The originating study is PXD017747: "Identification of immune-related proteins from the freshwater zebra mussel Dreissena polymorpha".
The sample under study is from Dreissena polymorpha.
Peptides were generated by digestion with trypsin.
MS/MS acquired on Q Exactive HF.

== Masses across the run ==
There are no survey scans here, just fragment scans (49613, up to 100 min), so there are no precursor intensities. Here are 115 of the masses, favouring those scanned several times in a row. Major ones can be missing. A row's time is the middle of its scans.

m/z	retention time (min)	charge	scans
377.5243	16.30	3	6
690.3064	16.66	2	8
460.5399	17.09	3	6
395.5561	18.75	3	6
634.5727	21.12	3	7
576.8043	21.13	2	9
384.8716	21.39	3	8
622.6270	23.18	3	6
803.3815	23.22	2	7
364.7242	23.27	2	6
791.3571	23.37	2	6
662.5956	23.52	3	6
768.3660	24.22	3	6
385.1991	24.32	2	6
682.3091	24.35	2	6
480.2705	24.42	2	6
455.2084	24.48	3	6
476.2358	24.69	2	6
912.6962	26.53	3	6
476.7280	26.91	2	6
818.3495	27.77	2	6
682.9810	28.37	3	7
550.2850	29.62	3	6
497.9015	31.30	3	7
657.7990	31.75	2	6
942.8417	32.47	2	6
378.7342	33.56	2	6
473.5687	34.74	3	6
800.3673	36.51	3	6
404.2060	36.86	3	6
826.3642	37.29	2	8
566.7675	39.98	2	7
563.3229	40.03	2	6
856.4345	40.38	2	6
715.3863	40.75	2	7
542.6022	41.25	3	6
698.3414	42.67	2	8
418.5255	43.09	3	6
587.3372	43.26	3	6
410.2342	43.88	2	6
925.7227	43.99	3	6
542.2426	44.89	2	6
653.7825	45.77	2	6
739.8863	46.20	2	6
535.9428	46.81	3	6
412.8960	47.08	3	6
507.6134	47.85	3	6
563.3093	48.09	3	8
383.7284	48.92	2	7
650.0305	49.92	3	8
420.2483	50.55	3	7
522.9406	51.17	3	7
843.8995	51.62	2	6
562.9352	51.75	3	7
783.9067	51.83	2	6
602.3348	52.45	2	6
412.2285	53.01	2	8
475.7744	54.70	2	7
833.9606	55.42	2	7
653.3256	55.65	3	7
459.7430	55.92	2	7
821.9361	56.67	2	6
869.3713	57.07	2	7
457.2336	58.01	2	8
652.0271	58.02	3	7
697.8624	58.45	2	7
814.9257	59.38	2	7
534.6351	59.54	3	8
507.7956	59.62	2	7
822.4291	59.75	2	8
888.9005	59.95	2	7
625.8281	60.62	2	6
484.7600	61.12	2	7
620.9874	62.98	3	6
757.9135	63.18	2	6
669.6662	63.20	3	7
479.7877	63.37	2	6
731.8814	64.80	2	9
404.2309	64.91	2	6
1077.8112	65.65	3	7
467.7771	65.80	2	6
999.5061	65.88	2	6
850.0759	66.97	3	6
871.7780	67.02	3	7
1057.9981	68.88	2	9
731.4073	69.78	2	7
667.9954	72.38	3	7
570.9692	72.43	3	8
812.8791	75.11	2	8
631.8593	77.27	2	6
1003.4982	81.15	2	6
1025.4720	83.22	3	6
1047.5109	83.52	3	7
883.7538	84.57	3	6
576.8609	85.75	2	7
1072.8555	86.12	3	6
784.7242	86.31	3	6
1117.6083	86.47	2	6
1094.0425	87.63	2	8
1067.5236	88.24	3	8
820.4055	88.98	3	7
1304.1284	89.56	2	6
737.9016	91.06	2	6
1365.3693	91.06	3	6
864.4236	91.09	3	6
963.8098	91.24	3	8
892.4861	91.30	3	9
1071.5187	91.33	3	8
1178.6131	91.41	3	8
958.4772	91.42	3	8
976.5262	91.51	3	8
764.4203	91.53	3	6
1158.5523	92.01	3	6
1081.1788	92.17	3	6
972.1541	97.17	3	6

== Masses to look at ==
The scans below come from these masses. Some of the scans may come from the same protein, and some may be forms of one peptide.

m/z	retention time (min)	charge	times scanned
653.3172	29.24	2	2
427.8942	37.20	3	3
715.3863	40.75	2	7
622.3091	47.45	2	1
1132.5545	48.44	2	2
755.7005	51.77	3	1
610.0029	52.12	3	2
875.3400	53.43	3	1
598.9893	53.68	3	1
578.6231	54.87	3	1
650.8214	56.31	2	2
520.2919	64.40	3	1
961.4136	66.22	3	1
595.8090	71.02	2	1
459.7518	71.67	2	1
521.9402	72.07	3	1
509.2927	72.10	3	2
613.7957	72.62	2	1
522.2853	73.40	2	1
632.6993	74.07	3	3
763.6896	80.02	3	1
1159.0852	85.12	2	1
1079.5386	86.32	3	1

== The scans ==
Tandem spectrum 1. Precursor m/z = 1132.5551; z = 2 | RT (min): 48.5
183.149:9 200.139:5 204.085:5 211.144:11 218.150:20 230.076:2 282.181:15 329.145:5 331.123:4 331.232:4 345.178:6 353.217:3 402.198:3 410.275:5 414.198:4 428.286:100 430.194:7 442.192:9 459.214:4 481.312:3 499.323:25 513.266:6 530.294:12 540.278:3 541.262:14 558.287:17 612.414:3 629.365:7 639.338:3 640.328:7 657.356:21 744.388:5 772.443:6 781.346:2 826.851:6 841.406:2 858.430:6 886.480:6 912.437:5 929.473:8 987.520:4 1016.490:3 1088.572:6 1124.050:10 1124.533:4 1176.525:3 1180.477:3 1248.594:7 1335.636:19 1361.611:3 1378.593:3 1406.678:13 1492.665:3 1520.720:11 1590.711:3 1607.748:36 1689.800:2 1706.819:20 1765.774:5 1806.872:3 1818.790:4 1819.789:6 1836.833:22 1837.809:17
Annotation: 218.150 is y(2) +AK | 331.232 is y(3) +L | 428.286 is y(4) +P | 499.323 is y(5) +A | 612.414 is y(6) +L | 772.443 is y(7) +C[+57.0215] | 886.480 is y(8) +N | 987.520 is y(9) +T | 1088.572 is y(10) +T | 1248.594 is y(11) +C[+57.0215] | 1335.636 is y(12) +S | 1406.678 is y(13) +A | 1520.720 is y(14) +N | 1607.748 is y(15) +S | 1706.819 is y(16) +V | 345.178 is b(3) +KTD | 459.214 is b(4) +N | 558.287 is b(5) +V | 657.356 is b(6) +V | 744.388 is b(7) +S | 858.430 is b(8) +N | 929.473 is b(9) +A | 1016.490 is b(10) +S | 1176.525 is b(11) +C[+57.0215] | 1492.665 is b(14) +TTN | 826.851 is b(15)^2 +C[+57.0215] | 1765.774 is b(16) +L | 1836.833 is b(17) +A | 200.139 is y(2)-H2O | 410.275 is y(4)-H2O | 1590.711 is y(15)-NH3 | 1689.800 is y(16)-NH3 | 442.192 is b(4)-NH3 | 540.278 is b(5)-H2O | 541.262 is b(5)-NH3 | 639.338 is b(6)-H2O | 640.328 is b(6)-NH3 | 841.406 is b(8)-NH3 | 912.437 is b(9)-NH3 | 1361.611 is b(13)-NH3 | 1818.790 is b(17)-H2O | 1819.789 is b(17)-NH3 | 530.294 is a(5) | 629.365 is a(6) | 1124.050 is prec-NH3^2 | 183.149 is int PL-CO | 211.144 is int PL | 230.076 is int DN | 282.181 is int LAP | 329.145 is int DNV | 331.123 is int TDN | 353.217 is int APLA | 430.194 is int TDNV
ID: KTDNVVSNASC[+57.0215]TTNC[+57.0215]LAPLAK (high, 99%)

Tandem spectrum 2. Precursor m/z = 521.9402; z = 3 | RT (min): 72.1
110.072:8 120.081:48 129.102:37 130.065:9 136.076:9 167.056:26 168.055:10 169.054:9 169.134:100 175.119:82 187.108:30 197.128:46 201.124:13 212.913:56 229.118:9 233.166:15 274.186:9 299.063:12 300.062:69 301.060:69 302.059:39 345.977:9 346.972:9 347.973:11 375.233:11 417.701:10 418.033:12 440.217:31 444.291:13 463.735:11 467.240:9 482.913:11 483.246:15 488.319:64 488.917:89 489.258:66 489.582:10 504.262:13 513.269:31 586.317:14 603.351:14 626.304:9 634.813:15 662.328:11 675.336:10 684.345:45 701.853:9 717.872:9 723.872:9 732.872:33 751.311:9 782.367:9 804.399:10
Annotation: 175.119 is y(1) +R | 274.186 is y(2) +V | 375.233 is y(3) +T | 488.319 is y(4) +L | 463.735 is y(8)^2 | 513.269 is y(9)^2 +V | 634.813 is y(11)^2 +QD | 684.345 is y(12)^2 +V | 732.872 is y(13)^2 +P | 488.917 is y(13)^3 | 197.128 is b(2) +VP | 504.262 is y(9)-H2O^2 | 626.304 is y(11)-NH3^2 | 675.336 is y(12)-H2O^2 | 723.872 is y(13)-H2O^2 | 169.134 is a(2) | 440.217 is int PVQD
ID: VPVQDVSVVDLTVR + a calcium ion in place of two protons (+37.947 Da) (site open) (fairly high, 90%)

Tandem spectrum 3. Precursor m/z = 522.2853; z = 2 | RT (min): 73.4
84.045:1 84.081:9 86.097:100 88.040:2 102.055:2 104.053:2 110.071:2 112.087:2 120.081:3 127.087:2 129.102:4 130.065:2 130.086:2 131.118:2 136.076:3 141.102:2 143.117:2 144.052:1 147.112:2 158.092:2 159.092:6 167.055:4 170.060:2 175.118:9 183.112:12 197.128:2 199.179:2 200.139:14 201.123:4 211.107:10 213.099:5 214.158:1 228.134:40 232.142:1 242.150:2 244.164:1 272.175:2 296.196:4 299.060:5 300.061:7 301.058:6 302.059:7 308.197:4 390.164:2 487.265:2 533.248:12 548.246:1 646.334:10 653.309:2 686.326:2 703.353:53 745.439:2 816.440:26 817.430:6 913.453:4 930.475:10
Annotation: 175.118 is y(1) +R | 232.142 is y(2) +G | 533.248 is y(5) +N[-17.0265]GF | 646.334 is y(6) +I | 703.353 is y(7) +G | 816.440 is y(8) +I | 930.475 is y(9) +N | 228.134 is b(2) +IN | 158.092 is y(1)-NH3 | 686.326 is y(7)-NH3 | 913.453 is y(9)-NH3 | 211.107 is b(2)-NH3 | 200.139 is a(2) | 86.097 is immonium L/I | 112.087 is immonium R-NH3 | 120.081 is immonium F
ID: INIGIN[-17.0265]GFGR (medium, 70%); alternatively anything else (very low, 30%)

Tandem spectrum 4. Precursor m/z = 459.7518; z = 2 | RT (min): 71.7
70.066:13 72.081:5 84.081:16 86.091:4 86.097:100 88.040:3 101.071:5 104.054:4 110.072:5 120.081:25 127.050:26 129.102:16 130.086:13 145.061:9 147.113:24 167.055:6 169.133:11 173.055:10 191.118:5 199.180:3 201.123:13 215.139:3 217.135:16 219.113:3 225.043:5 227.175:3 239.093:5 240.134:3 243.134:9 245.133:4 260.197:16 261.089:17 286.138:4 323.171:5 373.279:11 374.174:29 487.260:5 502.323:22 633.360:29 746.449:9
Annotation: 147.113 is y(1) +K | 260.197 is y(2) +I | 373.279 is y(3) +L | 502.323 is y(4) +E | 633.360 is y(5) +M | 746.449 is y(6) +L | 173.055 is b(2) +GD | 286.138 is b(3) +L | 129.102 is y(1)-H2O | 130.086 is y(1)-NH3 | 145.061 is a(2) | 199.180 is int LI-CO | 215.139 is int EL-CO | 217.135 is int LM-CO | 227.175 is int LI | 243.134 is int EL | 245.133 is int LM | 261.089 is int ME | 374.174 is int LME | 487.260 is int LMEL | 84.081 is immonium K-NH3 | 86.097 is immonium L/I | 88.040 is immonium D | 104.054 is immonium M
ID: GDLMELIK (high, 99%)

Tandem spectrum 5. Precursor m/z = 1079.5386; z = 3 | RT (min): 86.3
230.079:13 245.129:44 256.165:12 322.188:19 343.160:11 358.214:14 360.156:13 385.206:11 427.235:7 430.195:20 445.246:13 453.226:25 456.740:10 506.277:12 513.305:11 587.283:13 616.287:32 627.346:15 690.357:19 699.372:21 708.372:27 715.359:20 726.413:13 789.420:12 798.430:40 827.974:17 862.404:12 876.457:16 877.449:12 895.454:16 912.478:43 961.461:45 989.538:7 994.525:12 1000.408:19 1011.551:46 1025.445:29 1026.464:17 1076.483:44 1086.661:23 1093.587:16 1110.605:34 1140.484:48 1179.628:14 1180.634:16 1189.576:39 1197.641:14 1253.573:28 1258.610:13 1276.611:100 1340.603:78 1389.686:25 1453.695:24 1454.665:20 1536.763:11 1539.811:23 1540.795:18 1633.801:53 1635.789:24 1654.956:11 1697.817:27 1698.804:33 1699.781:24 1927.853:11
Annotation: 322.188 is y(2) +FR | 453.226 is y(3) +M | 616.287 is y(4) +Y | 715.359 is y(5) +V | 862.404 is y(6) +M[+15.9949] | 1025.445 is y(7) +Y | 1140.484 is y(8) +D | 1253.573 is y(9) +L | 1340.603 is y(10) +S | 1453.695 is y(11) +I | 1697.817 is y(13) +PF | 256.165 is b(3) +AAL | 385.206 is b(4) +E | 513.305 is b(5) +K | 699.372 is b(7) +GE | 798.430 is b(8) +V | 912.478 is b(9) +N | 456.740 is b(9)^2 | 1011.551 is b(10) +V | 506.277 is b(10)^2 | 1110.605 is b(11) +V | 1197.641 is b(12) +S | 1539.811 is b(15) +IND | 961.461 is y(7)-CH4SO | 1076.483 is y(8)-CH4SO | 1189.576 is y(9)-CH4SO | 1276.611 is y(10)-CH4SO | 1389.686 is y(11)-CH4SO | 1536.763 is y(12)-CH4SO | 1633.801 is y(13)-CH4SO | 895.454 is b(9)-NH3 | 994.525 is b(10)-NH3 | 1093.587 is b(11)-NH3 | 1179.628 is b(12)-H2O | 1180.634 is b(12)-NH3 | 230.079 is int ND | 245.129 is int PF | 343.160 is int EVN | 358.214 is int PFI | 360.156 is int DPF | 430.195 is int SIND | 445.246 is int PFIS
ID: AALEKGEVNVVSINDPFISLDYM[+15.9949]VYMFR (high, 99%)

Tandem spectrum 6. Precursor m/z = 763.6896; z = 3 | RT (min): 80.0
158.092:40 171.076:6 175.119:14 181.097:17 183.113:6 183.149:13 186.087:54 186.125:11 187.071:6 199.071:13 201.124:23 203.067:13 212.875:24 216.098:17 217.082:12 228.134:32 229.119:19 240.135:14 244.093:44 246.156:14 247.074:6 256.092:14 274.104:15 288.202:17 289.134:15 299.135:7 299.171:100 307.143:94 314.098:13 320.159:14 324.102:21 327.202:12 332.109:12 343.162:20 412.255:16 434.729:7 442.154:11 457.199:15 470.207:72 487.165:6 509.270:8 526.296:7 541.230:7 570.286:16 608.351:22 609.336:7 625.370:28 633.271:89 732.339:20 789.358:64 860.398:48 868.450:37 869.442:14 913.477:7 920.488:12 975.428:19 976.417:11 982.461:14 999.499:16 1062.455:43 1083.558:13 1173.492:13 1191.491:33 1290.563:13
Annotation: 307.143 is y(2) +C[+57.0215]K | 470.207 is y(3) +Y | 633.271 is y(4) +Y | 732.339 is y(5) +V | 789.358 is y(6) +G | 860.398 is y(7) +A | 975.428 is y(8) +D | 1062.455 is y(9) +S | 1191.491 is y(10) +E | 1290.563 is y(11) +V | 186.087 is b(2) +NA | 299.171 is b(3) +I | 412.255 is b(4) +L | 526.296 is b(5) +N | 625.370 is b(6) +V | 868.450 is b(8) +QD | 999.499 is b(9) +M | 289.134 is y(2)-H2O | 1173.492 is y(10)-H2O | 509.270 is b(5)-NH3 | 982.461 is b(9)-NH3 | 158.092 is a(2) | 187.071 is int DA | 199.071 is int ES-H2O | 201.124 is int VE-CO | 203.067 is int SD | 216.098 is int QD-CO | 217.082 is int ES | 228.134 is int LN | 229.119 is int VE | 244.093 is int QD | 247.074 is int DM | 256.092 is int SDA-H2O | 274.104 is int SDA | 314.098 is int ESD-H2O | 320.159 is int GVY | 324.102 is int YC[+57.0215] | 327.202 is int LNV | 332.109 is int ESD | 343.162 is int VQD | 487.165 is int YYC[+57.0215]
ID: NAILNVQDMVESDAGVYYC[+57.0215]K (high, 99%)

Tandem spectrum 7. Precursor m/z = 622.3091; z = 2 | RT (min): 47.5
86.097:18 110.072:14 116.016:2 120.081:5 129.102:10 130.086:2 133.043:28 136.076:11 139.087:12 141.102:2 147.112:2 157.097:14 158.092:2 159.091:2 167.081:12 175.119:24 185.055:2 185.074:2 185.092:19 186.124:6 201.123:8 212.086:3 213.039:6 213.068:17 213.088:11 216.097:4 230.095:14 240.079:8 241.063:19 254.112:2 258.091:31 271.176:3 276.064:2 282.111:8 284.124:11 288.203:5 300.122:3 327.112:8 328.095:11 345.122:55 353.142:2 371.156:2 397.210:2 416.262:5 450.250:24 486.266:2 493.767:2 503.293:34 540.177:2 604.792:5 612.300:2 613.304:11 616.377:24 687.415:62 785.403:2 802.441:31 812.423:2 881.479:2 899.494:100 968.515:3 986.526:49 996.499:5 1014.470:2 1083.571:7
Annotation: 175.119 is y(1) +R | 288.203 is y(2) +I | 416.262 is y(3) +Q | 503.293 is y(4) +S | 616.377 is y(5) +L | 687.415 is y(6) +A | 802.441 is y(7) +D | 899.494 is y(8) +P | 450.250 is y(8)^2 | 986.526 is y(9) +S | 493.767 is y(9)^2 | 1083.571 is y(10) +P | 258.091 is b(2) +C[+57.0215]P | 345.122 is b(3) +S | 158.092 is y(1)-NH3 | 271.176 is y(2)-NH3 | 486.266 is y(4)-NH3 | 881.479 is y(8)-H2O | 968.515 is y(9)-H2O | 240.079 is b(2)-H2O | 327.112 is b(3)-H2O | 133.043 is a(1) | 230.095 is a(2) | 613.304 is prec-H2O^2 | 157.097 is int PS-CO | 167.081 is int PS-H2O | 185.092 is int PS | 201.123 is int LS | 213.088 is int PD | 216.097 is int SQ | 284.124 is int PDA | 371.156 is int SPDA | 397.210 is int PDAL | 612.300 is int PDALSQ | 86.097 is immonium L/I
ID: C[+57.0215]PSPDALSQIR (high, 99%)

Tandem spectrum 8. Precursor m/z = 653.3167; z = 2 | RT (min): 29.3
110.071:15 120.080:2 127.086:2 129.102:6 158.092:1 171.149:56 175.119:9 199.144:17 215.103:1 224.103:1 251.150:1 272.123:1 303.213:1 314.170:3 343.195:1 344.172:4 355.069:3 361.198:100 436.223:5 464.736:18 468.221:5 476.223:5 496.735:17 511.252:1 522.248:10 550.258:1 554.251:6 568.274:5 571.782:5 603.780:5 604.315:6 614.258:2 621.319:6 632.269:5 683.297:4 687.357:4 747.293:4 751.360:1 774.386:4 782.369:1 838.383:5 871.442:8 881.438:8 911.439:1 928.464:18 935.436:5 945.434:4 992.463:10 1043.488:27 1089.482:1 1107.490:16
Annotation: 175.119 is y(1) +R | 361.198 is y(2) +W | 476.223 is y(3) +D | 604.315 is y(4) +K | 751.360 is y(5) +M[+15.9949] | 838.383 is y(6) +S | 935.436 is y(7) +P | 468.221 is y(7)^2 | 992.463 is y(8) +G | 496.735 is y(8)^2 | 1107.490 is y(9) +D | 554.251 is y(9)^2 | 603.780 is y(10)^2 +V | 199.144 is b(2) +VV | 314.170 is b(3) +D | 945.434 is b(9) | 158.092 is y(1)-NH3 | 344.172 is y(2)-NH3 | 687.357 is y(5)-CH4SO | 774.386 is y(6)-CH4SO | 871.442 is y(7)-CH4SO | 436.223 is y(7)-CH4SO^2 | 928.464 is y(8)-CH4SO | 464.736 is y(8)-CH4SO^2 | 1043.488 is y(9)-CH4SO | 1089.482 is y(9)-H2O | 522.248 is y(9)-CH4SO^2 | 571.782 is y(10)-CH4SO^2 | 881.438 is b(9)-CH4SO | 171.149 is a(2) | 621.319 is prec-CH4SO^2 | 215.103 is int VD | 272.123 is int VDG
ID: VVDGPSM[+15.9949]KDWR (high, 99%)

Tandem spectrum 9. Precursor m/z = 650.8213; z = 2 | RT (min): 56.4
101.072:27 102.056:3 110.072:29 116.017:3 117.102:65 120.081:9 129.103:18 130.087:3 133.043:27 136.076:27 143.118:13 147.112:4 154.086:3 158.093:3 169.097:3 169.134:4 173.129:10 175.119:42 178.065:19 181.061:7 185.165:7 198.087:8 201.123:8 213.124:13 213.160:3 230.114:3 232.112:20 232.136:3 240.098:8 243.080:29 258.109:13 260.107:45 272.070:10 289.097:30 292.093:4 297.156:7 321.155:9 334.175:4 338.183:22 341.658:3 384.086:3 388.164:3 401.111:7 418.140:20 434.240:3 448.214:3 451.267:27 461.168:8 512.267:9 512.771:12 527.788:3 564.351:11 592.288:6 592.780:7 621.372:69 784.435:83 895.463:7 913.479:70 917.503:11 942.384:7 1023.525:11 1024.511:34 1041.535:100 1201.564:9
Annotation: 175.119 is y(1) +R | 338.183 is y(2) +Y | 451.267 is y(3) +L | 564.351 is y(4) +L | 621.372 is y(5) +G | 784.435 is y(6) +Y | 913.479 is y(7) +E | 1041.535 is y(8) +Q | 1201.564 is y(9) +C[+57.0215] | 260.107 is b(2) +VC[+57.0215] | 388.164 is b(3) +Q | 158.093 is y(1)-NH3 | 321.155 is y(2)-NH3 | 434.240 is y(3)-NH3 | 895.463 is y(7)-H2O | 1023.525 is y(8)-H2O | 1024.511 is y(8)-NH3 | 512.267 is y(8)-H2O^2 | 592.288 is y(9)-H2O^2 | 592.780 is y(9)-NH3^2 | 232.112 is a(2) | 230.114 is int QE-CO | 240.098 is int QE-H2O | 258.109 is int QE | 289.097 is int C[+57.0215]Q | 334.175 is int YGL | 418.140 is int C[+57.0215]QE | 101.072 is immonium Q | 102.056 is immonium E | 133.043 is immonium C(cam) | 136.076 is immonium Y
ID: VC[+57.0215]QEYGLLYR (high, 99%)

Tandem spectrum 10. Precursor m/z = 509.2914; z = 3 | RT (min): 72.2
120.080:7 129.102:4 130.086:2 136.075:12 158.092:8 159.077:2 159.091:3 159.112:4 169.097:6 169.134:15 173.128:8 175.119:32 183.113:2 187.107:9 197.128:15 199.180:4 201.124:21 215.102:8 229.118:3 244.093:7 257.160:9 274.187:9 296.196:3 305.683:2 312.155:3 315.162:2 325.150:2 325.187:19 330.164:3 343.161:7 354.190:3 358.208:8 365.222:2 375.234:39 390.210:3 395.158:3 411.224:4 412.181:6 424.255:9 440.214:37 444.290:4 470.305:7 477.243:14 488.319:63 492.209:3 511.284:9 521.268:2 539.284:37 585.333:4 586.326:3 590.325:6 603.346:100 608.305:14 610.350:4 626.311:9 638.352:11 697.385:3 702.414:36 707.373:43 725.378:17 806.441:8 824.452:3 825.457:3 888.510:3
Against scan 2, the neutral mass is about 37.95 Da lighter. Recurring here: scan 2's b(2), y(1), y(2), y(3) and y(4).
Annotation: 175.119 is y(1) +R | 274.187 is y(2) +V | 375.234 is y(3) +T | 488.319 is y(4) +L | 603.346 is y(5) +D | 702.414 is y(6) +V | 888.510 is y(8) +SV | 197.128 is b(2) +VP | 296.196 is b(3) +V | 424.255 is b(4) +Q | 539.284 is b(5) +D | 638.352 is b(6) +V | 725.378 is b(7) +S | 824.452 is b(8) +V | 158.092 is y(1)-NH3 | 257.160 is y(2)-NH3 | 358.208 is y(3)-NH3 | 470.305 is y(4)-H2O | 585.333 is y(5)-H2O | 521.268 is b(5)-H2O | 707.373 is b(7)-H2O | 806.441 is b(8)-H2O | 169.134 is a(2) | 511.284 is a(5) | 697.385 is a(7) | 159.112 is int VS-CO | 169.097 is int VS-H2O | 173.128 is int TV-CO | 183.113 is int TV-H2O | 187.107 is int VS | 201.124 is int TV | 215.102 is int DV | 229.118 is int DL | 244.093 is int QD | 312.155 is int DLT-H2O | 325.187 is int PVQ | 330.164 is int DLT | 343.161 is int VQD | 440.214 is int PVQD | 626.311 is int PVQDVS | 825.457 is b(8) M+1
ID: VPVQDVSVVDLTVR (high, 99%)

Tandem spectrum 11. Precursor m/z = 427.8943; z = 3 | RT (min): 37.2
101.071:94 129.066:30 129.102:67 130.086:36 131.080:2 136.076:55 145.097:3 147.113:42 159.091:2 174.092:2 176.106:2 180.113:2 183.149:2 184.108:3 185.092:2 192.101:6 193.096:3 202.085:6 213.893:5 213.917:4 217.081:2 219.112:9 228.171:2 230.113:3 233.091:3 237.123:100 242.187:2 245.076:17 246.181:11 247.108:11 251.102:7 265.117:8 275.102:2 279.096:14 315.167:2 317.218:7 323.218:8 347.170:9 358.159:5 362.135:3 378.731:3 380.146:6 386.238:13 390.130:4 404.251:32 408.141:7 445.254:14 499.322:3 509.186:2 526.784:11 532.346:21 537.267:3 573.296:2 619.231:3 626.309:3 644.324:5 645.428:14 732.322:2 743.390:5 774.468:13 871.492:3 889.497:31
Annotation: 147.113 is y(1) +K | 246.181 is y(2) +V | 317.218 is y(3) +A | 404.251 is y(4) +S | 532.346 is y(5) +K | 645.428 is y(6) +I | 323.218 is y(6)^2 | 774.468 is y(7) +E | 889.497 is y(8) +D | 445.254 is y(8)^2 | 526.784 is y(9)^2 +Y | 129.066 is b(2) +GA | 230.113 is b(3) +T | 129.102 is y(1)-H2O | 130.086 is y(1)-NH3 | 228.171 is y(2)-H2O | 386.238 is y(4)-H2O | 378.731 is y(7)-H2O^2 | 871.492 is y(8)-H2O | 619.231 is b(6)-H2O | 732.322 is b(7)-H2O | 101.071 is a(2) | 217.081 is int DE-CO | 237.123 is int TY-CO | 242.187 is int IK | 245.076 is int DE | 247.108 is int TY-H2O | 251.102 is int YD-CO | 265.117 is int TY | 279.096 is int YD | 358.159 is int DEI | 362.135 is int TYD-H2O | 380.146 is int TYD | 390.130 is int YDE-H2O | 408.141 is int YDE | 509.186 is int TYDE | 136.076 is immonium Y
ID: GATYDEIKSAVK (high, 99%)

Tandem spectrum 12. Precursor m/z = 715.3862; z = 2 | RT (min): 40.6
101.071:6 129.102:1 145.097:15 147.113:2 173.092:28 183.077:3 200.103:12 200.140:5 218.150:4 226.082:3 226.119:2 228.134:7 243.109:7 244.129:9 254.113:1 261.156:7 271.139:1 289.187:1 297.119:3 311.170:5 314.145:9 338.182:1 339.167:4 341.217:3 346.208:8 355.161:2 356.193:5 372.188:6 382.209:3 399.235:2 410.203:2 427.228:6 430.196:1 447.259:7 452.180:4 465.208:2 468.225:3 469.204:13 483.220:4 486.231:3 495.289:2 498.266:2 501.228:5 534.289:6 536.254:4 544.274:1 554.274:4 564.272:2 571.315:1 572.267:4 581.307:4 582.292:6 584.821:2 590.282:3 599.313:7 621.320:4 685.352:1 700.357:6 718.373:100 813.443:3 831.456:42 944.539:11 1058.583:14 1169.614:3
Annotation: 147.113 is y(1) +K | 218.150 is y(2) +A | 289.187 is y(3) +A | 346.208 is y(4) +G | 447.259 is y(5) +T | 534.289 is y(6) +S | 621.320 is y(7) +S | 718.373 is y(8) +P | 831.456 is y(9) +I | 944.539 is y(10) +I | 1058.583 is y(11) +N | 173.092 is b(2) +TA | 244.129 is b(3) +A | 372.188 is b(4) +Q | 486.231 is b(5) +N | 599.313 is b(6) +I | 129.102 is y(1)-H2O | 200.140 is y(2)-H2O | 700.357 is y(8)-H2O | 813.443 is y(9)-H2O | 1169.614 is y(12)-NH3 | 584.821 is y(12)-H2O^2 | 226.119 is b(3)-H2O | 355.161 is b(4)-NH3 | 468.225 is b(5)-H2O | 469.204 is b(5)-NH3 | 581.307 is b(6)-H2O | 582.292 is b(6)-NH3 | 145.097 is a(2) | 200.103 is int AQ | 228.134 is int NI | 243.109 is int QN | 271.139 is int AAQ | 314.145 is int AQN | 341.217 is int NII | 356.193 is int QNI | 427.228 is int AQNI | 430.196 is int PSSTG | 501.228 is int PSSTGA | 101.071 is immonium Q
ID: TAAQNIIPSSTGAAK (high, 99%)

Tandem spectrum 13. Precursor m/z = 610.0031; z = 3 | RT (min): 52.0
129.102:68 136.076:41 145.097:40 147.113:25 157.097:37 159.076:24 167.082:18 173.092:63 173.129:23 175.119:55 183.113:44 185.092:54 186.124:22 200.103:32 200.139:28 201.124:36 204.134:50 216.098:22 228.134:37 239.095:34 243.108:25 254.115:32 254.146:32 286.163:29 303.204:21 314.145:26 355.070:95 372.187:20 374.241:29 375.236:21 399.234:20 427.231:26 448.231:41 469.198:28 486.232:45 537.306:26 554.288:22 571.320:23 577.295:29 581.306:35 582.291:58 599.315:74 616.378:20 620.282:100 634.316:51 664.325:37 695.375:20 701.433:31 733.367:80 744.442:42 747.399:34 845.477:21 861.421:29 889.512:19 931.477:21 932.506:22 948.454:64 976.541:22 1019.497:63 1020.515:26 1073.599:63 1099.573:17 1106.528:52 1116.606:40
Compared with scan 12, this peptide measures about 398.23 Da heavier. Shared peaks include that scan's b(2), b(4), b(5), b(6) and y(1). Shifted by that mass: that scan's y(2) to 616.378 (y(6) here), y(4) to 744.442 (y(8) here), y(5) to 845.477 (y(9) here), y(8) to 1116.606 (y(12) here).
Annotation: 147.113 is y(1) +K | 204.134 is y(2) +G | 303.204 is y(3) +V | 374.241 is y(4) +A | 616.378 is y(6) +AK[+43.0058] | 744.442 is y(8) +GA | 845.477 is y(9) +T | 1116.606 is y(12) +PSS | 173.092 is b(2) +TA | 372.187 is b(4) +AQ | 486.232 is b(5) +N | 599.315 is b(6) +I | 129.102 is y(1)-H2O | 186.124 is y(2)-H2O | 1099.573 is y(12)-NH3 | 581.306 is b(6)-H2O | 582.291 is b(6)-NH3 | 695.375 is b(7)-NH3 | 145.097 is a(2) | 571.320 is a(6) | 200.103 is int GAA | 228.134 is int AVG | 314.145 is int AQN | 399.234 is int K[+43.0058]AVG | 427.231 is int AQNI
ID: TAAQNIIPSSTGAAK[+43.0058]AVGK (fairly high, 90%)

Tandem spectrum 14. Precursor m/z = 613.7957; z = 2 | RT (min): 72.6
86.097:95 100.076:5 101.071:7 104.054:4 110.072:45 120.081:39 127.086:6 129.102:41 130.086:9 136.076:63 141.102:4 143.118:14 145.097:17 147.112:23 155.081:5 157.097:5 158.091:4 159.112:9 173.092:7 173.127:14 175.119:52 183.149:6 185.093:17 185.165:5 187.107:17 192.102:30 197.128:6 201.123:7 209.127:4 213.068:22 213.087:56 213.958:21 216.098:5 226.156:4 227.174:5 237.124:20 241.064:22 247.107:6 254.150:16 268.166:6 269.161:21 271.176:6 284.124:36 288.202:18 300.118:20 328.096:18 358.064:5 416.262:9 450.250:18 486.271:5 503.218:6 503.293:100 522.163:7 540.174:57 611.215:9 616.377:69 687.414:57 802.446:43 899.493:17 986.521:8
Compared with scan 7, the neutral mass is about 17.03 Da lighter. Recurring here: scan 7's y(3), y(4), y(5), y(6), y(7), y(8), y(8)^2 and y(9). Moved by the same mass: scan 7's b(2) to 241.064, b(3) to 328.096.
Annotation: 175.119 is y(1) +R | 288.202 is y(2) +I | 416.262 is y(3) +Q | 503.293 is y(4) +S | 616.377 is y(5) +L | 687.414 is y(6) +A | 802.446 is y(7) +D | 899.493 is y(8) +P | 450.250 is y(8)^2 | 986.521 is y(9) +S | 241.064 is b(2) +C[+39.9949]P | 328.096 is b(3) +S | 540.174 is b(5) +PD | 611.215 is b(6) +A | 158.091 is y(1)-NH3 | 271.176 is y(2)-NH3 | 486.271 is y(4)-NH3 | 522.163 is b(5)-H2O | 213.068 is a(2) | 157.097 is int PS-CO | 173.127 is int LS-CO | 185.093 is int PS | 201.123 is int LS | 213.087 is int PD | 216.098 is int SQ | 284.124 is int PDA | 300.118 is int SPD | 86.097 is immonium L/I | 101.071 is immonium Q
ID: C[+39.9949]PSPDALSQIR (medium, 75%); alternatively anything else (very low, 25%)

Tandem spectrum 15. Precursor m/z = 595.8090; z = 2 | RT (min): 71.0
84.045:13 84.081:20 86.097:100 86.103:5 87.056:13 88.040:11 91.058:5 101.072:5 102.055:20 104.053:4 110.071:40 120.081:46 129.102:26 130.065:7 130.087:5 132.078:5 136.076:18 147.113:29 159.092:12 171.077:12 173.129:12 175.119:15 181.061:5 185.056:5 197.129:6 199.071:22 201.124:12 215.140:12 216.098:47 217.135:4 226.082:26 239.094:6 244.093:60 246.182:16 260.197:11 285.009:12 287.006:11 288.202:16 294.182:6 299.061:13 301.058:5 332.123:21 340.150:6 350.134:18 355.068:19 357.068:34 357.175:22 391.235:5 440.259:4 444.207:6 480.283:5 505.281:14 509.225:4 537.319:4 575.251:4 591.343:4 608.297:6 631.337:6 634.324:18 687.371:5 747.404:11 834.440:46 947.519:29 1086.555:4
Annotation: 147.113 is y(1) +K | 260.197 is y(2) +L | 391.235 is y(3) +M | 505.281 is y(4) +N | 634.324 is y(5) +E | 747.404 is y(6) +I | 834.440 is y(7) +S | 947.519 is y(8) +L | 244.093 is b(2) +NE | 357.175 is b(3) +L | 444.207 is b(4) +S | 129.102 is y(1)-H2O | 130.087 is y(1)-NH3 | 226.082 is b(2)-H2O | 340.150 is b(3)-NH3 | 87.056 is a(1) | 216.098 is a(2) | 173.129 is int LS-CO | 201.124 is int LS | 84.045 is immonium E-H2O | 84.081 is immonium K-NH3 | 86.097 is immonium L/I | 102.055 is immonium E | 104.053 is immonium M
ID: NELSIENMLK (high, 99%)

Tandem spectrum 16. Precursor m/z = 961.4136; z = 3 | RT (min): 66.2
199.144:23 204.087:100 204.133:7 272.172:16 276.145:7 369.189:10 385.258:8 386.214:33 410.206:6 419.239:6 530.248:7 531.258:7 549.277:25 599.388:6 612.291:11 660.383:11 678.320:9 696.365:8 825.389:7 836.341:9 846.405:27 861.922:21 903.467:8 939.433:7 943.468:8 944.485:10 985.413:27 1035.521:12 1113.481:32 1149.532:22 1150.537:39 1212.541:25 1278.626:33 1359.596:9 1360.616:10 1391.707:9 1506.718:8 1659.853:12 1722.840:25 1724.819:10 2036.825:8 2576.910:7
Annotation: 386.214 is y(4) | 549.277 is y(5) +Y | 678.320 is y(6) +E | 825.389 is y(7) +F | 985.413 is y(8) +C[+57.0215] | 1113.481 is y(9) +Q | 1212.541 is y(10) +V | 1359.596 is y(11) +F | 2036.825 is y(17) | 612.291 is b(6) | 846.405 is b(8) +PH | 943.468 is b(9) +P | 369.189 is y(4)-NH3 | 276.145 is b(3)-H2O
ID: HGVGFNPHPSDC[+57.0215]SMFVQC[+57.0215]FEYPGGR (fairly high, 90%)

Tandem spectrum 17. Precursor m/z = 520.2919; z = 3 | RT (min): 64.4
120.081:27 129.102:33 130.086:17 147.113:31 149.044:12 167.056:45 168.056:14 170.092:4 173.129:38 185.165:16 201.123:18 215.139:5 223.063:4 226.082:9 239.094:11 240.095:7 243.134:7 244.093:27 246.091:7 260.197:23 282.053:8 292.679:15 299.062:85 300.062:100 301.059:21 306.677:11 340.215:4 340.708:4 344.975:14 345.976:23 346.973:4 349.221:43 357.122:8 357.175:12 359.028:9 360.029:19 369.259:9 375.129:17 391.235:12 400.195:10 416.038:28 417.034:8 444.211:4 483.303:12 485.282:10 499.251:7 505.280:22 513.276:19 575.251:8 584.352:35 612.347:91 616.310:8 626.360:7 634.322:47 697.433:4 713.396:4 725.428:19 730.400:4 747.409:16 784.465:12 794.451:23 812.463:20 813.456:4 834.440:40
Compared with scan 15, the neutral mass is about 368.25 Da heavier. Shared peaks include that scan's y(1), y(2), y(3), y(4), y(5), y(6) and y(7). Shifted by that mass: scan 15's b(2) to 612.347 (b(5) here), b(3) to 725.428 (b(6) here), b(4) to 812.463 (b(7) here).
Annotation: 147.113 is y(1) +K | 260.197 is y(2) +L | 391.235 is y(3) +M | 505.280 is y(4) +N | 634.322 is y(5) +E | 747.409 is y(6) +I | 834.440 is y(7) +S | 730.400 is y(12)^2 | 369.259 is b(3) +VLR | 483.303 is b(4) +N | 612.347 is b(5) +E | 306.677 is b(5)^2 | 725.428 is b(6) +L | 812.463 is b(7) +S | 129.102 is y(1)-H2O | 130.086 is y(1)-NH3 | 616.310 is y(5)-H2O | 794.451 is b(7)-H2O | 185.165 is a(2) | 584.352 is a(5) | 697.433 is a(6) | 784.465 is a(7) | 357.175 is int NEL | 400.195 is int RNE | 444.211 is int NELS | 513.276 is int LRNE
ID: VLRNELSIENMLK (high, 99%)

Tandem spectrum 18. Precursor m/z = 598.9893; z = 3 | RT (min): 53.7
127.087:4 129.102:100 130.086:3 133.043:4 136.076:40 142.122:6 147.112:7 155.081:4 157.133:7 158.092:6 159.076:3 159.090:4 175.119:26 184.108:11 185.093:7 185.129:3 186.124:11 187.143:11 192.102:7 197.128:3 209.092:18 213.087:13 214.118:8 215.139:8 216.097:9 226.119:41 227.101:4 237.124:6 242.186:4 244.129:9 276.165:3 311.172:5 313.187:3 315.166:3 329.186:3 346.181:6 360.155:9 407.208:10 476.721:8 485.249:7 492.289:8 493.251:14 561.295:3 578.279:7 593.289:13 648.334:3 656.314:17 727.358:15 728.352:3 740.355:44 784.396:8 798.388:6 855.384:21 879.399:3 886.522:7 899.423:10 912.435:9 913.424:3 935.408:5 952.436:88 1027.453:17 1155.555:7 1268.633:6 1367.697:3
Annotation: 175.119 is y(1) +R | 346.181 is y(3) +NG | 493.251 is y(4) +F | 656.314 is y(5) +Y | 727.358 is y(6) +A | 798.388 is y(7) +A | 912.435 is y(8) +N | 1027.453 is y(9) +D | 1155.555 is y(10) +K | 578.279 is y(10)^2 | 1268.633 is y(11) +L | 1367.697 is y(12) +V | 561.295 is y(15)^3 +TNV | 215.139 is b(2) +LT | 329.186 is b(3) +N | 158.092 is y(1)-NH3 | 197.128 is b(2)-H2O | 311.172 is b(3)-H2O | 187.143 is a(2) | 313.187 is int NVV | 315.166 is int TNV | 136.076 is immonium Y
ID: LTNVVLKDNAAYFNGR (high, 99%)

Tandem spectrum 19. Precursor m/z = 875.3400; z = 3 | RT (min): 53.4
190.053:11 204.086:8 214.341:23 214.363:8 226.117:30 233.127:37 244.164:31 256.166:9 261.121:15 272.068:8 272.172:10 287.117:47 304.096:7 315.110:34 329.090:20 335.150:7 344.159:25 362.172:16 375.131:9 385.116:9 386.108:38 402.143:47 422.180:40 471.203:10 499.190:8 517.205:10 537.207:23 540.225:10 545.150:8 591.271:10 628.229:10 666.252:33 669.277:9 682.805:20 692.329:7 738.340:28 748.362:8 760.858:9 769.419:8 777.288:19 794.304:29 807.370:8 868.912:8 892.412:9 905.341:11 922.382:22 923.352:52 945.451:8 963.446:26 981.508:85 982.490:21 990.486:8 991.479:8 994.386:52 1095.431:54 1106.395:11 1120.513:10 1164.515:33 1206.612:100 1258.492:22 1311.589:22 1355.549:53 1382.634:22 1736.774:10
Annotation: 335.150 is y(2) +C[+57.0215]R | 422.180 is y(3) +S | 537.207 is y(4) +D | 666.252 is y(5) +E | 794.304 is y(6) +Q | 923.352 is y(7) +E | 994.386 is y(8) +A | 1095.431 is y(9) +T | 1258.492 is y(10) +Y | 1355.549 is y(11) +P | 517.205 is b(5) | 1106.395 is b(10) | 777.288 is y(6)-NH3 | 905.341 is y(7)-H2O | 669.277 is y(11)-H2O^2 | 272.068 is b(2)-H2O | 329.090 is b(3)-H2O | 386.108 is b(4)-H2O | 499.190 is b(5)-H2O | 628.229 is b(6)-H2O | 344.159 is int PYT-H2O | 362.172 is int PYT
ID: EC[+57.0215]GGLESEEDYPYTAEQEDSC[+57.0215]R (high, 99%)

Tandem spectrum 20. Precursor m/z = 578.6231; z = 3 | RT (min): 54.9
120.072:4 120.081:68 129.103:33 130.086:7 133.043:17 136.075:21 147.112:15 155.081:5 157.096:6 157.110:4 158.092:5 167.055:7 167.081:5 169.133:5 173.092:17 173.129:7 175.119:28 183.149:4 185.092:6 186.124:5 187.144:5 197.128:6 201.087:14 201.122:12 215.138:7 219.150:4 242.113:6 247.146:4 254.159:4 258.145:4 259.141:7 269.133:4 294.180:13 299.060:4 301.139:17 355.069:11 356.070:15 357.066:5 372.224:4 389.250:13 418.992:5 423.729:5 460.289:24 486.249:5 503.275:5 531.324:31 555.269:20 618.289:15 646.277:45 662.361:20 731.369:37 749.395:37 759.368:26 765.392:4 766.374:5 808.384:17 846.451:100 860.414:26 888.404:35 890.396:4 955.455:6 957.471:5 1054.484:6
Annotation: 175.119 is y(1) +R | 389.250 is y(3) +LT | 460.289 is y(4) +A | 531.324 is y(5) +A | 662.361 is y(6) +M | 749.395 is y(7) +S | 846.451 is y(8) +P | 423.729 is y(8)^2 | 254.159 is b(2) +RP | 486.249 is b(4) +MT | 646.277 is b(5) +C[+57.0215] | 759.368 is b(6) +I | 888.404 is b(7) +E | 157.110 is y(1)-H2O | 158.092 is y(1)-NH3 | 259.141 is y(2)-NH3 | 372.224 is y(3)-NH3 | 186.124 is y(3)-H2O^2 | 957.471 is y(9)-H2O | 1054.484 is b(9)-H2O | 618.289 is a(5) | 731.369 is a(6) | 860.414 is a(7) | 157.096 is int PS-CO | 167.081 is int PS-H2O | 185.092 is int PS | 187.144 is int LT-CO | 197.128 is int LT-H2O | 215.138 is int LT | 133.043 is immonium C(cam)
ID: RPMTC[+57.0215]IEPSMAALTR (high, 99%)

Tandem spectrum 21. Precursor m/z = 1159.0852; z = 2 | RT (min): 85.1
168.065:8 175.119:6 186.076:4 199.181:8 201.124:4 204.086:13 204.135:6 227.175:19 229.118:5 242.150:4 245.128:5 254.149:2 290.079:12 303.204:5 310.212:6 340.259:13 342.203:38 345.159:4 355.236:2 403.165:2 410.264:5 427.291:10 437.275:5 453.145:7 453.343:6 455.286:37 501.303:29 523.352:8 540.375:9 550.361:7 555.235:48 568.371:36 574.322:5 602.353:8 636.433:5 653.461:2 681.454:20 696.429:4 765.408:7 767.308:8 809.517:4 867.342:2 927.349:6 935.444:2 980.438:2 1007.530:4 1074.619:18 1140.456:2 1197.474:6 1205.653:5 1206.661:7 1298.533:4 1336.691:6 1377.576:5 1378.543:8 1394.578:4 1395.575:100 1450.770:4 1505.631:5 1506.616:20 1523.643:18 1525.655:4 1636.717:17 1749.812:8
Annotation: 175.119 is y(1) +R | 555.235 is y(4) +GYC[+57.0215] | 767.308 is y(6) +PD | 927.349 is y(7) +C[+57.0215] | 1140.456 is y(10) +GGV | 1197.474 is y(11) +G | 1298.533 is y(12) +T | 1395.575 is y(13) +P | 1523.643 is y(14) +Q | 1636.717 is y(15) +L | 1749.812 is y(16) +L | 227.175 is b(2) +LL | 342.203 is b(3) +D | 455.286 is b(4) +I | 568.371 is b(5) +L | 681.454 is b(6) +L | 1377.576 is y(13)-H2O | 1378.543 is y(13)-NH3 | 1505.631 is y(14)-H2O | 1506.616 is y(14)-NH3 | 437.275 is b(4)-H2O | 550.361 is b(5)-H2O | 199.181 is a(2) | 427.291 is a(4) | 540.375 is a(5) | 653.461 is a(6) | 201.124 is int LD-CO | 229.118 is int LD | 242.150 is int LQ | 340.259 is int ILL | 355.236 is int LLQ | 453.343 is int ILLL
ID: LLDILLLQPTGGGVC[+57.0215]PDGYC[+57.0215]R (high, 99%)

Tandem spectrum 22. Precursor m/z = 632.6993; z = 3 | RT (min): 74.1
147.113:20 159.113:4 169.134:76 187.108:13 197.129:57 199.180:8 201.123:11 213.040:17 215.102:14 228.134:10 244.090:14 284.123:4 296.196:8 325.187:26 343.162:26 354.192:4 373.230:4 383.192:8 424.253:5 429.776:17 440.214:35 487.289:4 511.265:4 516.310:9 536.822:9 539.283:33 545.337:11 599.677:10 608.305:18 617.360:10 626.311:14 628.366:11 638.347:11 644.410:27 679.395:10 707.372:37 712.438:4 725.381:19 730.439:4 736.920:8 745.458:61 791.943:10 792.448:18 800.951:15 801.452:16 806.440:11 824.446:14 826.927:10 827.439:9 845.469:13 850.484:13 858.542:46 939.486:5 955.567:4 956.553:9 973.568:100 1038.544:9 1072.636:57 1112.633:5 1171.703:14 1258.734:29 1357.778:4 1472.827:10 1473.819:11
Against scan 10, the neutral mass is about 370.22 Da heavier. Shared peaks include that scan's b(2), b(3), b(4), b(5), b(6), b(7) and b(8). Shifted by that mass: scan 10's y(1) to 545.337 (y(4) here), y(2) to 644.410 (y(5) here), y(3) to 745.458 (y(6) here), y(4) to 858.542 (y(7) here), y(5) to 973.568 (y(8) here).
Annotation: 147.113 is y(1) +K | 545.337 is y(4) +RLE | 644.410 is y(5) +V | 745.458 is y(6) +T | 373.230 is y(6)^2 | 858.542 is y(7) +L | 429.776 is y(7)^2 | 973.568 is y(8) +D | 487.289 is y(8)^2 | 1072.636 is y(9) +V | 536.822 is y(9)^2 | 1171.703 is y(10) +V | 1258.734 is y(11) +S | 1472.827 is y(13) +DV | 736.920 is y(13)^2 | 800.951 is y(14)^2 +Q | 850.484 is y(15)^2 +V | 599.677 is y(16)^3 +P | 197.129 is b(2) +VP | 296.196 is b(3) +V | 424.253 is b(4) +Q | 539.283 is b(5) +D | 638.347 is b(6) +V | 725.381 is b(7) +S | 824.446 is b(8) +V | 1038.544 is b(10) +VD | 955.567 is y(8)-H2O | 956.553 is y(8)-NH3 | 791.943 is y(14)-H2O^2 | 707.372 is b(7)-H2O | 806.440 is b(8)-H2O | 169.134 is a(2) | 159.113 is int VS-CO | 187.108 is int VS | 201.123 is int TV | 215.102 is int DV | 228.134 is int VQ | 325.187 is int PVQ | 343.162 is int VQD | 440.214 is int PVQD | 626.311 is int PVQDVS | 792.448 is y(14)-H2O^2 M+1 | 801.452 is y(14)^2 M+1 | 1473.819 is y(13) M+1
ID: VPVQDVSVVDLTVRLEK (fairly high, 95%)

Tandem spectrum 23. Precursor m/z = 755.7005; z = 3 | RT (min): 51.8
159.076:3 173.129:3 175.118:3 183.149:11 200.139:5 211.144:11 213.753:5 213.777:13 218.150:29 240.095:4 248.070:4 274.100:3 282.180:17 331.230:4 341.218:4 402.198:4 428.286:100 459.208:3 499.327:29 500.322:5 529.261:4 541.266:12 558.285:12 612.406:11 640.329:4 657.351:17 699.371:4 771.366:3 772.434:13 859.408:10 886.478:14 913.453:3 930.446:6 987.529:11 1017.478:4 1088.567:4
Compared with scan 1, this peptide measures about 0.98 Da heavier. Shared peaks include that scan's y(3), y(4), y(5), y(6), y(7), y(8), y(9) and y(10). Moved by the same mass: that scan's b(8) to 859.408, b(9) to 930.446, b(10) to 1017.478.
Annotation: 218.150 is y(2) +AK | 331.230 is y(3) +L | 428.286 is y(4) +P | 499.327 is y(5) +A | 612.406 is y(6) +L | 772.434 is y(7) +C[+57.0215] | 886.478 is y(8) +N | 987.529 is y(9) +T | 1088.567 is y(10) +T | 459.208 is b(4) | 558.285 is b(5) +V | 657.351 is b(6) +V | 859.408 is b(8) +SN[+0.9840] | 930.446 is b(9) +A | 1017.478 is b(10) +S | 200.139 is y(2)-H2O | 541.266 is b(5)-NH3 | 640.329 is b(6)-NH3 | 159.076 is int AS | 183.149 is int PL-CO | 211.144 is int PL | 248.070 is int SC[+57.0215] | 274.100 is int SN[+0.9840]A | 282.180 is int LAP
ID: KTDNVVSN[+0.9840]ASC[+57.0215]TTNC[+57.0215]LAPLAK (high, 98%)

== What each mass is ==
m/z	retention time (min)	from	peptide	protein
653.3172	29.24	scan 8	VVDGPSM[+15.9949]KDWR	Glyceraldehyde-3-phosphate dehydrogenase (A0A9D4GTI0)
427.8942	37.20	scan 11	GATYDEIKSAVK	Glyceraldehyde-3-phosphate dehydrogenase (A0A9D4GTI0)
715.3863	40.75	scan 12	TAAQNIIPSSTGAAK	Glyceraldehyde-3-phosphate dehydrogenase (A0A9D4GTI0)
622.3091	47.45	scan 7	C[+57.0215]PSPDALSQIR	Vitellogenin domain-containing protein (A0A9D4HE65)
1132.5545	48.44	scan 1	KTDNVVSNASC[+57.0215]TTNC[+57.0215]LAPLAK	Glyceraldehyde-3-phosphate dehydrogenase (A0A9D4GTI0)
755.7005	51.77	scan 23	KTDNVVSN[+0.9840]ASC[+57.0215]TTNC[+57.0215]LAPLAK	Glyceraldehyde-3-phosphate dehydrogenase (A0A9D4GTI0)
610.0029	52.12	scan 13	TAAQNIIPSSTGAAK[+43.0058]AVGK	Glyceraldehyde-3-phosphate dehydrogenase (A0A9D4GTI0)
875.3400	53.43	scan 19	EC[+57.0215]GGLESEEDYPYTAEQEDSC[+57.0215]R	Cathepsin L (A0A9D4D7B4)
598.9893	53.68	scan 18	LTNVVLKDNAAYFNGR	Chitin-binding type-2 domain-containing protein (A0A9D4N697)
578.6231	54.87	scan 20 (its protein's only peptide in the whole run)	RPMTC[+57.0215]IEPSMAALTR	Uncharacterized protein (A0A9D4LUP3) (rests on one peptide)
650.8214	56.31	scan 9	VC[+57.0215]QEYGLLYR	Malic enzyme N-terminal domain-containing protein (A0A9D4CID9)
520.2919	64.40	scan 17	VLRNELSIENMLK	Uncharacterized protein (A0A9D4JFE8)
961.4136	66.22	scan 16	HGVGFNPHPSDC[+57.0215]SMFVQC[+57.0215]FEYPGGR	Chitin-binding type-2 domain-containing protein (A0A9D4N697)
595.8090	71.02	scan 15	NELSIENMLK	Uncharacterized protein (A0A9D4JFE8)
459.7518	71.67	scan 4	GDLMELIK	Superoxide dismutase (A0A9D4N6P8)
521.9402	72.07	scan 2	VPVQDVSVVDLTVR + a calcium ion in place of two protons (+37.947 Da) (site open)	Glyceraldehyde-3-phosphate dehydrogenase (A0A9D4GTI0)
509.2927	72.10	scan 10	VPVQDVSVVDLTVR	Glyceraldehyde-3-phosphate dehydrogenase (A0A9D4GTI0)
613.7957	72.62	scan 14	C[+39.9949]PSPDALSQIR (uncertain)	Vitellogenin domain-containing protein (A0A9D4HE65), if the peptide is right
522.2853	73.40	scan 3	INIGIN[-17.0265]GFGR (uncertain)	Glyceraldehyde-3-phosphate dehydrogenase (A0A9D4GTI0), if the peptide is right
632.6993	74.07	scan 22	VPVQDVSVVDLTVRLEK	Glyceraldehyde-3-phosphate dehydrogenase (A0A9D4GTI0)
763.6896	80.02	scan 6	NAILNVQDMVESDAGVYYC[+57.0215]K	Ig-like domain-containing protein (A0A9D4GV61)
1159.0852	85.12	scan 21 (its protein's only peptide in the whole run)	LLDILLLQPTGGGVC[+57.0215]PDGYC[+57.0215]R	C-type lectin domain-containing protein (A0A9D4LFZ7) (rests on one peptide)
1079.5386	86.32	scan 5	AALEKGEVNVVSINDPFISLDYM[+15.9949]VYMFR	Glyceraldehyde-3-phosphate dehydrogenase (A0A9D4GTI0)

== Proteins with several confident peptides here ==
- Scans 1, 2, 5, 8, 10, 11, 12, 13, 22 and 23: 8 peptides of Glyceraldehyde-3-phosphate dehydrogenase (DPMN_123012, A0A9D4GTI0). These scans cover residues 21-48, 142-162, 187-197, 201-219 and 235-263 of its 337 residues. Scan 3 may belong here too.
- Scans 15 and 17: 2 peptides of Uncharacterized protein (DPMN_138220, A0A9D4JFE8). These scans cover residues 41-53 of its 156 residues.
- Scans 16 and 18: 2 peptides of Chitin-binding type-2 domain-containing protein (DPMN_012693, A0A9D4N697). These scans cover residues 35-59 and 231-246 of its 401 residues.